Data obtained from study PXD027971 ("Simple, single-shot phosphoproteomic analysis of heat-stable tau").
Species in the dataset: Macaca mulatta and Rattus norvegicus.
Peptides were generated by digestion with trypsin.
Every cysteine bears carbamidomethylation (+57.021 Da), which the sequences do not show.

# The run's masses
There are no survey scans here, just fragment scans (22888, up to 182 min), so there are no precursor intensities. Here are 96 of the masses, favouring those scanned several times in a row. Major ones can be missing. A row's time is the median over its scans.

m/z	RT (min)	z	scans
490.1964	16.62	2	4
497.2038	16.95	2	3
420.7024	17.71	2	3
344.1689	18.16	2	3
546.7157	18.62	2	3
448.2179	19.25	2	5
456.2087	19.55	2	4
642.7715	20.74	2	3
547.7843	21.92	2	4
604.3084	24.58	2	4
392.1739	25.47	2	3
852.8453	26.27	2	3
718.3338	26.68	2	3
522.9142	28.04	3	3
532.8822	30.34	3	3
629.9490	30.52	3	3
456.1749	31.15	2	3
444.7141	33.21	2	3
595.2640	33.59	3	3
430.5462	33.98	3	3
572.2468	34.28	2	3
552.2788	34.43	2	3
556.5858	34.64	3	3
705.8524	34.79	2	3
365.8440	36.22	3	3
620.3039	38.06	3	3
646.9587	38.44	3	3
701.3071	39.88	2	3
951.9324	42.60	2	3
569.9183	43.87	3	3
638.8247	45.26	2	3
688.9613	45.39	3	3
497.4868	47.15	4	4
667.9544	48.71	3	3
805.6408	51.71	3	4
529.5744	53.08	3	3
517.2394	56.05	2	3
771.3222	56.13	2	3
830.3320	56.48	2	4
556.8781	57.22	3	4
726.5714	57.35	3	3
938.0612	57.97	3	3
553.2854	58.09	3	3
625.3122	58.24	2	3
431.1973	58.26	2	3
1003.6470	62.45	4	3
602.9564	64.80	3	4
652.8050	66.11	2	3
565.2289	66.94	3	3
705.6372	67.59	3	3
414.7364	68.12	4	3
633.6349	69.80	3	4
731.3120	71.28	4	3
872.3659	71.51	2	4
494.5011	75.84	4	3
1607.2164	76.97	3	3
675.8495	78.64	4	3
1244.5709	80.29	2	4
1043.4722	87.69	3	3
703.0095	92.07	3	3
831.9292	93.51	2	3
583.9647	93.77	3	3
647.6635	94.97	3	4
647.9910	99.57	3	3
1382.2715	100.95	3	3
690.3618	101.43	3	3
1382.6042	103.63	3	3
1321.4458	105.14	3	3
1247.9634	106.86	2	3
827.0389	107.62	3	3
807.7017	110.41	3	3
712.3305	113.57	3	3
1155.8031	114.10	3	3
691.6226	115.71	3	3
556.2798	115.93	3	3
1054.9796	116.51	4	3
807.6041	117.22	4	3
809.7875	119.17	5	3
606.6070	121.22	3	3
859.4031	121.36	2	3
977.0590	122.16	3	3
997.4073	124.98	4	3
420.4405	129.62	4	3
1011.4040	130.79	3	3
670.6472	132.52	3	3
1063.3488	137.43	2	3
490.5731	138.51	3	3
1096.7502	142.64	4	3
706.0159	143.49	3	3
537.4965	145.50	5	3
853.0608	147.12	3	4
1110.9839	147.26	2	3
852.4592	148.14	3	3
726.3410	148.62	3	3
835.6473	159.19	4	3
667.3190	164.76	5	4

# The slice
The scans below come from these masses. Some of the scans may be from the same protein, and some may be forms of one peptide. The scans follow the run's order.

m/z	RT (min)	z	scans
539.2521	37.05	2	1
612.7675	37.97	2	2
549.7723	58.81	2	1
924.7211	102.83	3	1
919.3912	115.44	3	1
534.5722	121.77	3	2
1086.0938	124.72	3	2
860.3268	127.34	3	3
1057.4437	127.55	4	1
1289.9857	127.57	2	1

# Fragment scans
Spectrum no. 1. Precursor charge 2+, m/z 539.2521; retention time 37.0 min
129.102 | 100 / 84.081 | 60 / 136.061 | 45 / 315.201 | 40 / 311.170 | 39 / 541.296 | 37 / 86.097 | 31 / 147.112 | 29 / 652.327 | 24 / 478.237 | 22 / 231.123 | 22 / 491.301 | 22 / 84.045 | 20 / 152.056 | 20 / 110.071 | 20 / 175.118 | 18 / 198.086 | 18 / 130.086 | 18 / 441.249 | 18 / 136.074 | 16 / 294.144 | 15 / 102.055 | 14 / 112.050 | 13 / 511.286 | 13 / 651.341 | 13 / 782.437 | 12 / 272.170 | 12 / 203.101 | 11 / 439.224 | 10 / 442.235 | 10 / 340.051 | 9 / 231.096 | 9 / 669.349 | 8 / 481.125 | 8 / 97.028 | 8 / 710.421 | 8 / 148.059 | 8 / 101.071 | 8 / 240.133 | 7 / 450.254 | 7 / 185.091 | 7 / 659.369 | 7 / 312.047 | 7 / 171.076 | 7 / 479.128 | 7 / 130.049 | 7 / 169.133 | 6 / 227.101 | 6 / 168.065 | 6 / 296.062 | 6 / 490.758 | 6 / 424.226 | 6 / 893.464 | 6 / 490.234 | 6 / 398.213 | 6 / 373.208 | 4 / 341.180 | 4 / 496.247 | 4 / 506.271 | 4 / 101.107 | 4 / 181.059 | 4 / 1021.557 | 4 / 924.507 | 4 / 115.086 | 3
Peak annotations: 147.112 y1; 315.201 y3; 541.296 y5; 669.349 y6; 782.437 y7; 296.062 b2; 129.102 y1-H2O; 130.086 y1-NH3; 651.341 y6-H2O; 652.327 y6-NH3; 893.464 y8-NH3; 198.086 b2-H3PO4; 311.170 b3-H3PO4; 439.224 b4-H3PO4; 84.045 E-H2O immonium; 84.081 K-NH3 immonium; 86.097 L/I immonium; 101.071 Q immonium; 101.107 K immonium; 102.055 E immonium
Plausible peptides:
1. S[+79.9663]QLQPEPAK	0.99

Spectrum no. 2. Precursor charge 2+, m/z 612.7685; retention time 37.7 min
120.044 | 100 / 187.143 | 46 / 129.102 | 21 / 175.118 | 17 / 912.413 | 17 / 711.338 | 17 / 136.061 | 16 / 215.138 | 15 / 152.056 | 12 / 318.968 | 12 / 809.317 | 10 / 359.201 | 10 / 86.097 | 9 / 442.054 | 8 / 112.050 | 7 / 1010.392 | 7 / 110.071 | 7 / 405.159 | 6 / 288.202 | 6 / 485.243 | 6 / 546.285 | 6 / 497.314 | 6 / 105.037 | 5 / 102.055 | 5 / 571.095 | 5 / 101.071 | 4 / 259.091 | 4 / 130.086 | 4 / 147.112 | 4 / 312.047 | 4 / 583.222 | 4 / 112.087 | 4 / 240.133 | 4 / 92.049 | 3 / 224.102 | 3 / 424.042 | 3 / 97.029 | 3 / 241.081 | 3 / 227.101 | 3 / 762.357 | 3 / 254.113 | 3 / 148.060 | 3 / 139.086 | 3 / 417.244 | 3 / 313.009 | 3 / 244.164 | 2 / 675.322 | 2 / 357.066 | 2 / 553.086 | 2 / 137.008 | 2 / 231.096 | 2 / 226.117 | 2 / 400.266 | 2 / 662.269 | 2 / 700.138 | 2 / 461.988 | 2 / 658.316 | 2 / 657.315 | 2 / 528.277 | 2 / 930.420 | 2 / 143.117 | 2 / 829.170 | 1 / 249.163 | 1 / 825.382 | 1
Peak annotations: 175.118 y1; 359.201 y3; 583.222 y5; 809.317 y7; 405.159 y7 2+; 1010.392 y9; 215.138 b2; 485.243 y5-H3PO4; 711.338 y7-H3PO4; 825.382 y8-H3PO4; 912.413 y9-H3PO4; 187.143 a2; 86.097 L/I immonium; 102.055 E immonium; 112.087 R-NH3 immonium
Plausible peptides:
1. TISNPEGS[+79.9663]PSR	0.98

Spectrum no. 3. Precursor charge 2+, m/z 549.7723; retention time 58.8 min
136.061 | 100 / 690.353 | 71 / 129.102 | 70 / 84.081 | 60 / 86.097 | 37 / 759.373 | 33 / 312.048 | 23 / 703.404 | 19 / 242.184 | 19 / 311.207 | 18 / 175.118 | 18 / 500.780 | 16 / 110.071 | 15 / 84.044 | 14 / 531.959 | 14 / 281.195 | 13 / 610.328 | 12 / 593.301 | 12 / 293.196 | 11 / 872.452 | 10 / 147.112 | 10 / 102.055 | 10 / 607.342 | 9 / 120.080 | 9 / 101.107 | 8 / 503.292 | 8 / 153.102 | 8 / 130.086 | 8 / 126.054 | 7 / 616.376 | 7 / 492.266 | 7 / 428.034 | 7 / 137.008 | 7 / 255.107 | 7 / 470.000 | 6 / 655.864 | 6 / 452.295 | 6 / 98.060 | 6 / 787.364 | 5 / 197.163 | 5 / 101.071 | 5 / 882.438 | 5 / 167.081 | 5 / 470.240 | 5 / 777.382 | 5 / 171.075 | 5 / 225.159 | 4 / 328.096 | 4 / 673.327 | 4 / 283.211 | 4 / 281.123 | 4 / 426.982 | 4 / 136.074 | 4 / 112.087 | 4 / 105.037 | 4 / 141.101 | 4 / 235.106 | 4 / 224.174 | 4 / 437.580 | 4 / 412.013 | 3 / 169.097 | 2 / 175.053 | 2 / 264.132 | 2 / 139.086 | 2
Peak annotations: 175.118 y1; 593.301 y5; 690.353 y6; 242.184 b2; 673.327 y6-NH3; 759.373 y7-H3PO4; 872.452 y8-H3PO4; 224.174 b2-H2O; 225.159 b2-NH3; 311.207 b3-H3PO4; 101.107 a1; 500.780 precursor-H3PO4 2+; 84.081 K-NH3 immonium; 86.097 L/I immonium; 112.087 R-NH3 immonium; 136.074 Y immonium
Plausible peptides:
1. KIS[+79.9663]PPSYAR	0.90

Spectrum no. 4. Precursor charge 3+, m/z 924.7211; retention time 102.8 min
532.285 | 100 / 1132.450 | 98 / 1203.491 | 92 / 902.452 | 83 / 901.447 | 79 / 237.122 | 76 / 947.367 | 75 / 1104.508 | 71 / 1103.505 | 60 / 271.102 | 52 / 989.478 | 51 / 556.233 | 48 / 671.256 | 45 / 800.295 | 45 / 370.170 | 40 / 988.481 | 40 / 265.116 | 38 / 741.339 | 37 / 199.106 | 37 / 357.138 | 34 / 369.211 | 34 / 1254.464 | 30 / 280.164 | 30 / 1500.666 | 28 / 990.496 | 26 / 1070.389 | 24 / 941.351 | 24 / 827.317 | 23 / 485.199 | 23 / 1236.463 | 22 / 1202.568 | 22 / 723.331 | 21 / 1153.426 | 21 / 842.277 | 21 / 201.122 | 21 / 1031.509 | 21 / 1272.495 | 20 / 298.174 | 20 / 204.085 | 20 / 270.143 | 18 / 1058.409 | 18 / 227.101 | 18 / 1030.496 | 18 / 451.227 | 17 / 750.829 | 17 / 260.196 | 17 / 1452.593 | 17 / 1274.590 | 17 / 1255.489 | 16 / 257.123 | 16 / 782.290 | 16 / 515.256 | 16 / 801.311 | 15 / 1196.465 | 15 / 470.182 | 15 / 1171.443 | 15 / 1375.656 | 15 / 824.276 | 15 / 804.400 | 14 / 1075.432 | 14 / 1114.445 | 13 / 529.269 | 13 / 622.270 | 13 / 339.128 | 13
Peak annotations: 271.102 y2; 370.170 y3; 485.199 y4; 556.233 y5; 671.256 y6; 800.295 y7; 947.367 y8; 1075.432 y9; 1132.450 y10; 1203.491 y11; 1500.666 y14; 750.829 y14 2+; 265.116 b2; 842.277 b7; 941.351 b8; 1070.389 b9; 1171.443 b10; 1272.495 b11; 782.290 y7-H2O; 1058.409 y9-NH3; 1114.445 y10-H2O; 824.276 b7-H2O; 1153.426 b10-H2O; 1254.464 b11-H2O; 1452.593 b13-H2O; 237.122 a2; 199.106 int. TP; 201.122 int. TV; 257.123 int. AGQ; 280.164 int. PTV-H2O; 298.174 int. PTV; 369.211 int. PTVA
Plausible peptides:
1. TYEDGM[+15.9949]EVETTPTVAGQFEDADVDH	0.99

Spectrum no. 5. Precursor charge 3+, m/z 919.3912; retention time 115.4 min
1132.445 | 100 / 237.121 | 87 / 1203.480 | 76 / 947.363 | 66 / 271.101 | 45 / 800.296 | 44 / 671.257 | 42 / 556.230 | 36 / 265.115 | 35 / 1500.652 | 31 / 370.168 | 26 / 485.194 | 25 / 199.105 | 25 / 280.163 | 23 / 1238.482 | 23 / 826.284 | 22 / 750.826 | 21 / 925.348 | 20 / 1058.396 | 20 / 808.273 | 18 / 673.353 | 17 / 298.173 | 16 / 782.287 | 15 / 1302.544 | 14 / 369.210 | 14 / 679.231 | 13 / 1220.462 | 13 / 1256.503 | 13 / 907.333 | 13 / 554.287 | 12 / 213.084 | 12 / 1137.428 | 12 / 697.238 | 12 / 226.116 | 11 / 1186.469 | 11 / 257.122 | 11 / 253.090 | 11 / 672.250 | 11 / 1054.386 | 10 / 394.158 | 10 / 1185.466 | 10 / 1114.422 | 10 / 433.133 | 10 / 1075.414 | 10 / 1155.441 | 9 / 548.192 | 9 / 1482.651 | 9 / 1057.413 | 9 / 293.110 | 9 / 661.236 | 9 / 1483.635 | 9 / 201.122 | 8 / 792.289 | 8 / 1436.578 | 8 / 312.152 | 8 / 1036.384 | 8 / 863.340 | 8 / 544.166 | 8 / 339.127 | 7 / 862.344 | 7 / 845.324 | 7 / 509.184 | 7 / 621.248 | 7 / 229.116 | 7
Against scan 4, the neutral mass is about 15.99 Da lighter. Shared peaks include scan 4's y6, y7, y8, y9, y10, y11, y14 and y14 2+. Shifted by that mass: that scan's b7 to 826.284, b8 to 925.348, b9 to 1054.386, b10 to 1155.441.
Peak annotations: 271.101 y2; 370.168 y3; 485.194 y4; 556.230 y5; 671.257 y6; 800.296 y7; 947.363 y8; 1075.414 y9; 1132.445 y10; 1203.480 y11; 1302.544 y12; 1500.652 y14; 750.826 y14 2+; 265.115 b2; 394.158 b3; 509.184 b4; 697.238 b6; 826.284 b7; 925.348 b8; 1054.386 b9; 1155.441 b10; 253.090 y2-H2O; 782.287 y7-H2O; 1057.413 y9-H2O; 1058.396 y9-NH3; 1114.422 y10-H2O; 1185.466 y11-H2O; 1483.635 y14-NH3; 548.192 b5-H2O; 679.231 b6-H2O; 808.273 b7-H2O; 907.333 b8-H2O; 1036.384 b9-H2O; 1137.428 b10-H2O; 1238.482 b11-H2O; 1436.578 b13-H2O; 237.121 a2; 199.105 int. TP; 201.122 int. TV; 229.116 int. EV; 257.122 int. AGQ; 280.163 int. PTV-H2O; 293.110 int. YE; 298.173 int. PTV; 369.210 int. PTVA; 433.133 int. EDGM; 554.287 int. PTVAGQ; 1186.469 y11-H2O 13C
Plausible peptides:
1. TYEDGMEVETTPTVAGQFEDADVDH	0.99

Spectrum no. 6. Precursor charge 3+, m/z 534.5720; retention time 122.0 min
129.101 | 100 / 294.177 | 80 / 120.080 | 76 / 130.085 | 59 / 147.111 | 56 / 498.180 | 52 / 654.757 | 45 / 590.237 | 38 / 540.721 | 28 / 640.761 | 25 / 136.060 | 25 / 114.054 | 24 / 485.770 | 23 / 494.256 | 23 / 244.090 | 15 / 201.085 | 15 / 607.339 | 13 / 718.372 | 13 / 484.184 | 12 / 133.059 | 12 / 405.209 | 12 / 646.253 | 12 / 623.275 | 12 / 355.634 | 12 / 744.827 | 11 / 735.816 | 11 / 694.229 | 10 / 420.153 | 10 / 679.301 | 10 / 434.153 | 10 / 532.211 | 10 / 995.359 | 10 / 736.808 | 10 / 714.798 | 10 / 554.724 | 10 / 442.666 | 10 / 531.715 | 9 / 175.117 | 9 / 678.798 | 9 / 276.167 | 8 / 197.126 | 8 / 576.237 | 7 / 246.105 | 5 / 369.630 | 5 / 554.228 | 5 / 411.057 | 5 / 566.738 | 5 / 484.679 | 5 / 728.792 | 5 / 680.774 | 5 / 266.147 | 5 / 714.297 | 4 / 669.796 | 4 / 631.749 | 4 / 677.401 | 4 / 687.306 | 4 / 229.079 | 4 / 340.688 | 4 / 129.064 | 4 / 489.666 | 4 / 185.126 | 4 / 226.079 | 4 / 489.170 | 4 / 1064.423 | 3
Peak annotations: -
Plausible peptides: unidentified

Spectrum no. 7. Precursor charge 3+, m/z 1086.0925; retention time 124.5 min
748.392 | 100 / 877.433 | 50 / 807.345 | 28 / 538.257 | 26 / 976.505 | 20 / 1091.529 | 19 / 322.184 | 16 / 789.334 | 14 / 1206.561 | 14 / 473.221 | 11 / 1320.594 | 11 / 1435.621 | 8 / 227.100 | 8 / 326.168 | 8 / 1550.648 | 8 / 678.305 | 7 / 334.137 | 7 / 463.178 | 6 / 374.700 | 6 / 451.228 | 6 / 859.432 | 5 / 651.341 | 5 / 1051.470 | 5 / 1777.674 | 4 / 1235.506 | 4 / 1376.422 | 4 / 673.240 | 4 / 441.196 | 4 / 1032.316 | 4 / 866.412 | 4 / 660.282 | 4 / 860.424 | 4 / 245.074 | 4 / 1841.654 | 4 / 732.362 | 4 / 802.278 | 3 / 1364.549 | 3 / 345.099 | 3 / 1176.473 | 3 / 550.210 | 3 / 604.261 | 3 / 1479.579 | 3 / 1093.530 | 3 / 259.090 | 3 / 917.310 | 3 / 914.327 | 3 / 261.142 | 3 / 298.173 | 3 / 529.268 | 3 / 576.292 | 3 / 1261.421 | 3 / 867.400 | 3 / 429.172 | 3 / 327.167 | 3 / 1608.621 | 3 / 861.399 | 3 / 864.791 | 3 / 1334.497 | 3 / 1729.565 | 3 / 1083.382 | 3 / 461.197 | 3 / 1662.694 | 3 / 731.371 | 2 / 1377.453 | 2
Peak annotations: 322.184 y2; 451.228 y3; 538.257 y4; 651.341 y5; 748.392 y6; 374.700 y6 2+; 877.433 y7; 976.505 y8; 1091.529 y9; 1206.561 y10; 1320.594 y11; 1435.621 y12; 1550.648 y13; 334.137 b3; 463.178 b4; 550.210 b5; 678.305 b6; 807.345 b7; 1051.470 b9; 731.371 y6-NH3; 1777.674 y15-NH3; 1176.473 y20-H3PO4 2+; 789.334 b7-H2O; 1235.506 b11-H3PO4; 1364.549 b12-H3PO4; 1479.579 b13-H3PO4; 1608.621 b14-H3PO4; 227.100 int. EP; 245.074 int. DE; 259.090 int. EE; 298.173 int. PIS; 326.168 int. VEP; 345.099 int. DDN; 441.196 int. DVEP
Plausible peptides:
1. FGEESKEPFS[+79.9663]DEDEDDNDDVEPISEFR	0.99

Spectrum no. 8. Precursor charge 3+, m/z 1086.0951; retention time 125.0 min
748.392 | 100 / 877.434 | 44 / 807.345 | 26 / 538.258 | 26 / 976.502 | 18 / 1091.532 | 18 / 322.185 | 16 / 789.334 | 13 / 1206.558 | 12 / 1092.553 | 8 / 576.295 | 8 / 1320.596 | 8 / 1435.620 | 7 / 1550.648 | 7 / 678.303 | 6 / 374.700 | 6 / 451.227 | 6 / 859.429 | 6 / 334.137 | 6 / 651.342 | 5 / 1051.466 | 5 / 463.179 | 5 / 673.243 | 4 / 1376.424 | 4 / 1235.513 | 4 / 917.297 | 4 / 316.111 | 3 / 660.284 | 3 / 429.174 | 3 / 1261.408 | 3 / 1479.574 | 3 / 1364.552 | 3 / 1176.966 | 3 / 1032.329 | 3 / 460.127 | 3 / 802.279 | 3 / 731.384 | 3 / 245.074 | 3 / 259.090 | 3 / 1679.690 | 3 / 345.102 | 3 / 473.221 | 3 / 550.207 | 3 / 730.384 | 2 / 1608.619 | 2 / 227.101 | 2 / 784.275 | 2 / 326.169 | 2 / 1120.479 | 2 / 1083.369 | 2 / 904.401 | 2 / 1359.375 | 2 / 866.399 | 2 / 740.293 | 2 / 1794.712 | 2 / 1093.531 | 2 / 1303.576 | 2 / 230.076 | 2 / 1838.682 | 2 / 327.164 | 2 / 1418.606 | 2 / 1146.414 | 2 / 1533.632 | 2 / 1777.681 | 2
Same precursor as scan 7. Shared peaks include scan 7's y6 2+, y7, y8, y9, y10, y11, y12 and y13.
Peak annotations: 322.185 y2; 451.227 y3; 538.258 y4; 651.342 y5; 748.392 y6; 374.700 y6 2+; 877.434 y7; 976.502 y8; 1091.532 y9; 1206.558 y10; 1320.596 y11; 1435.620 y12; 1550.648 y13; 1679.690 y14; 1794.712 y15; 334.137 b3; 463.179 b4; 550.207 b5; 678.303 b6; 807.345 b7; 904.401 b8; 1051.466 b9; 1083.369 b18 2+; 730.384 y6-H2O; 859.429 y7-H2O; 1303.576 y11-NH3; 1418.606 y12-NH3; 1533.632 y13-NH3; 1777.681 y15-NH3; 789.334 b7-H2O; 1120.479 b10-H3PO4; 1235.513 b11-H3PO4; 1364.552 b12-H3PO4; 1479.574 b13-H3PO4; 740.293 b13-H3PO4 2+; 1608.619 b14-H3PO4; 1838.682 b16-H3PO4; 227.101 int. EP; 230.076 int. DN; 245.074 int. DE; 259.090 int. EE; 316.111 int. GEE; 326.169 int. VEP; 345.102 int. DDN; 460.127 int. DDND
Plausible peptides:
1. FGEESKEPFS[+79.9663]DEDEDDNDDVEPISEFR	0.99

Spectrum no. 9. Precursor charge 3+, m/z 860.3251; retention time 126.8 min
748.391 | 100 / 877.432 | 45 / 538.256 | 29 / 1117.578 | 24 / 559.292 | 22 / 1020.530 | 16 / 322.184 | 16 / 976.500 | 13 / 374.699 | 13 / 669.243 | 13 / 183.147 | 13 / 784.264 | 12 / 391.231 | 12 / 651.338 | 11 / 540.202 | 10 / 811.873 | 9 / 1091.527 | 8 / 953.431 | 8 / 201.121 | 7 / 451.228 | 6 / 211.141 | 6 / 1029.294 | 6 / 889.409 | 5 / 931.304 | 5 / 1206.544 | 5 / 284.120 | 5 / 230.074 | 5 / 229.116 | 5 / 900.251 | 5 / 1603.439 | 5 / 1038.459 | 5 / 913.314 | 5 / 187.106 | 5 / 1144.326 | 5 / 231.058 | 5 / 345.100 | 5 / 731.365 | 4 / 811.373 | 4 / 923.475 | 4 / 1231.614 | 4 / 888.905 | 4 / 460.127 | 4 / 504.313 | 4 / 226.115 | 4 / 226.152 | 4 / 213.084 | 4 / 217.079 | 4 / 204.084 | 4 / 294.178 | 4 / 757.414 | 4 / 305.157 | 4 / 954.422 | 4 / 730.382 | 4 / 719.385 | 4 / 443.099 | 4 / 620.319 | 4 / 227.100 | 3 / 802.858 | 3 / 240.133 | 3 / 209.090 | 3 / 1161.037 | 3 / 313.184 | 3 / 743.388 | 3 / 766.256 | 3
Compared with scan 7, the neutral mass is about 677.30 Da lighter. The peaks in common include that scan's y4, y5, y6, y6 2+, y7, y8, y9 and y10.
Peak annotations: 322.184 y2; 451.228 y3; 226.115 y3 2+; 538.256 y4; 651.338 y5; 748.391 y6; 374.699 y6 2+; 877.432 y7; 976.500 y8; 1091.527 y9; 1206.544 y10; 227.100 b2; 900.251 b7; 1029.294 b8; 1144.326 b9; 1603.439 b13; 305.157 y2-NH3; 730.382 y6-H2O; 731.365 y6-NH3; 209.090 b2-H2O; 183.147 int. PI-CO; 201.121 int. IS; 211.141 int. PI; 217.079 int. SE; 229.116 int. VE; 230.074 int. DN; 231.058 int. DD; 345.100 int. DDN; 460.127 int. DDND
Plausible peptides:
1. EPFS[+79.9663]DEDEDDNDDVEPISEFR	0.99

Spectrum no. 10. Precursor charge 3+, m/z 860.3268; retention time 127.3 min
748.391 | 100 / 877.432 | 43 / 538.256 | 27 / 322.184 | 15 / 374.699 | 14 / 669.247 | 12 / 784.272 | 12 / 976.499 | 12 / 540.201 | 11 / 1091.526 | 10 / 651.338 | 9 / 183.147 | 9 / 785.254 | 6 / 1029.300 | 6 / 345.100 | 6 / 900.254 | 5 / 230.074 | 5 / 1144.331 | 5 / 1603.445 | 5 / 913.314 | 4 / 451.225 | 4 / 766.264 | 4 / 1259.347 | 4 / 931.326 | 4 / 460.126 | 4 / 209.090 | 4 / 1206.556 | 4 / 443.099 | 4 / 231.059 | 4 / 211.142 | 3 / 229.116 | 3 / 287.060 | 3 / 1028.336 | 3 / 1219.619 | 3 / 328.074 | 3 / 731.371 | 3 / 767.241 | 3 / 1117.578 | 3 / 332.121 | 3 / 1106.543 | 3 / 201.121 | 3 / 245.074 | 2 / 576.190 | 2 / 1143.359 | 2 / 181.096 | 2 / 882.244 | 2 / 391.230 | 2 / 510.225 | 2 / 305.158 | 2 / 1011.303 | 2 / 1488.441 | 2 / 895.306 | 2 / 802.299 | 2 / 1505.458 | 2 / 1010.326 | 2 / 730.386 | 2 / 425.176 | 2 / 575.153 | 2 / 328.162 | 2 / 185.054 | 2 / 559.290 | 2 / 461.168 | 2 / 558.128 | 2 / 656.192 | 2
The same precursor as scan 9. Recurring here: that scan's y4, y5, y6, y6 2+, y7, y8, y9 and y10.
Peak annotations: 322.184 y2; 451.225 y3; 538.256 y4; 651.338 y5; 748.391 y6; 374.699 y6 2+; 877.432 y7; 976.499 y8; 1091.526 y9; 1206.556 y10; 656.192 b5; 900.254 b7; 1029.300 b8; 1144.331 b9; 1259.347 b10; 1603.445 b13; 305.158 y2-NH3; 730.386 y6-H2O; 731.371 y6-NH3; 209.090 b2-H2O; 882.244 b7-H2O; 931.326 b8-H3PO4; 1505.458 b13-H3PO4; 183.147 int. PI-CO; 201.121 int. IS; 211.142 int. PI; 229.116 int. VE; 230.074 int. DN; 231.059 int. DD; 245.074 int. DE; 345.100 int. DDN; 460.126 int. DDND
Plausible peptides:
1. EPFS[+79.9663]DEDEDDNDDVEPISEFR	0.99

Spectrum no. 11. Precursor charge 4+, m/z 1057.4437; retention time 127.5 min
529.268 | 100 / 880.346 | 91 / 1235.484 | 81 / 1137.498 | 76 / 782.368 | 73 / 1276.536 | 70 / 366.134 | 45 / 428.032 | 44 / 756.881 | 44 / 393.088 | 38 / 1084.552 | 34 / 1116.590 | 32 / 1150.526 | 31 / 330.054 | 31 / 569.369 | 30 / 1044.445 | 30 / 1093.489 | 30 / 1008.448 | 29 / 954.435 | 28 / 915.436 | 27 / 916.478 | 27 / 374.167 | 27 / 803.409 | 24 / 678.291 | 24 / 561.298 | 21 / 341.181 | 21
Peak annotations: -
Plausible peptides: not identified

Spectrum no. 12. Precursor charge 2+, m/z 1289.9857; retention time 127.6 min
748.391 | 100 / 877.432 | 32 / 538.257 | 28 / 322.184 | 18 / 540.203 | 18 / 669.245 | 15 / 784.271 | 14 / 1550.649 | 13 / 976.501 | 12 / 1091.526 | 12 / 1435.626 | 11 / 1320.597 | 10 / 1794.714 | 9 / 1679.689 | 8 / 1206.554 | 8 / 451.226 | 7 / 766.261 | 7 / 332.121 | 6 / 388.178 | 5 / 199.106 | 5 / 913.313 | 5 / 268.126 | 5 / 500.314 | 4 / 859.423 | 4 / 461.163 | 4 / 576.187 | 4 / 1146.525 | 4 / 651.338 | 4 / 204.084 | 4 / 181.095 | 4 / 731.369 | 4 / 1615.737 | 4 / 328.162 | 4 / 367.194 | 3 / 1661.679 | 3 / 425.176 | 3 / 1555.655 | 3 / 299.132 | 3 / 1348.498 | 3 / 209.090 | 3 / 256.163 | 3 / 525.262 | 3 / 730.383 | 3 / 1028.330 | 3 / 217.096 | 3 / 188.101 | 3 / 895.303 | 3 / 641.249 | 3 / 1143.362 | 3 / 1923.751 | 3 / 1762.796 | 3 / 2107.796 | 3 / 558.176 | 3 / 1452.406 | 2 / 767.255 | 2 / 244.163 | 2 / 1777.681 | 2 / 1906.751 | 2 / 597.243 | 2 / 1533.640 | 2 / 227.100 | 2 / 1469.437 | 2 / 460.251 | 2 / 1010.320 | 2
The same neutral mass as scan 10, at another charge and at about the same time. Shared peaks include scan 10's y3, y4, y5, y6, y7, y8, y9 and y10.
Peak annotations: 322.184 y2; 451.226 y3; 538.257 y4; 651.338 y5; 748.391 y6; 877.432 y7; 976.501 y8; 1091.526 y9; 1206.554 y10; 1320.597 y11; 1435.626 y12; 1550.649 y13; 1679.689 y14; 1794.714 y15; 1923.751 y16; 227.100 b2; 730.383 y6-H2O; 731.369 y6-NH3; 859.423 y7-H2O; 1661.679 y14-H2O; 1777.681 y15-NH3; 2107.796 y18-H3PO4; 209.090 b2-H2O; 199.106 a2
Plausible peptides:
1. EPFS[+79.9663]DEDEDDNDDVEPISEFR	0.99

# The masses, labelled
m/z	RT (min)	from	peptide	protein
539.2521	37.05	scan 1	S[+79.9663]QLQPEPAK	Erc2
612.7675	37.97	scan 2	TISNPEGS[+79.9663]PSR	Erc2
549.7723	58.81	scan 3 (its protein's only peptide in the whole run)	KIS[+79.9663]PPSYAR	Clasrp (rests on one peptide)
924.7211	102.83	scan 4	TYEDGM[+15.9949]EVETTPTVAGQFEDADVDH	Clns1a
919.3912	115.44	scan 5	TYEDGMEVETTPTVAGQFEDADVDH	Clns1a
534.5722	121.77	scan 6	unknown	-
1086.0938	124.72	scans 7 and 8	FGEESKEPFS[+79.9663]DEDEDDNDDVEPISEFR	Clns1a
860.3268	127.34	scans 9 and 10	EPFS[+79.9663]DEDEDDNDDVEPISEFR	Clns1a
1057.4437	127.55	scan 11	unknown	-
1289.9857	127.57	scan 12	EPFS[+79.9663]DEDEDDNDDVEPISEFR	Clns1a

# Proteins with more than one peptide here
- Scans 1 and 2: 2 peptides of ERC protein 2 (Erc2, Q8K3M6, Rattus norvegicus). These scans cover residues 7-17 and 364-372 of its 957 residues.
- Scans 4, 5, 7, 8, 9, 10 and 12: 3 peptides of Methylosome subunit pICln (Clns1a, Q04753, Rattus norvegicus). These scans cover residues 86-112 and 212-236 of its 236 residues.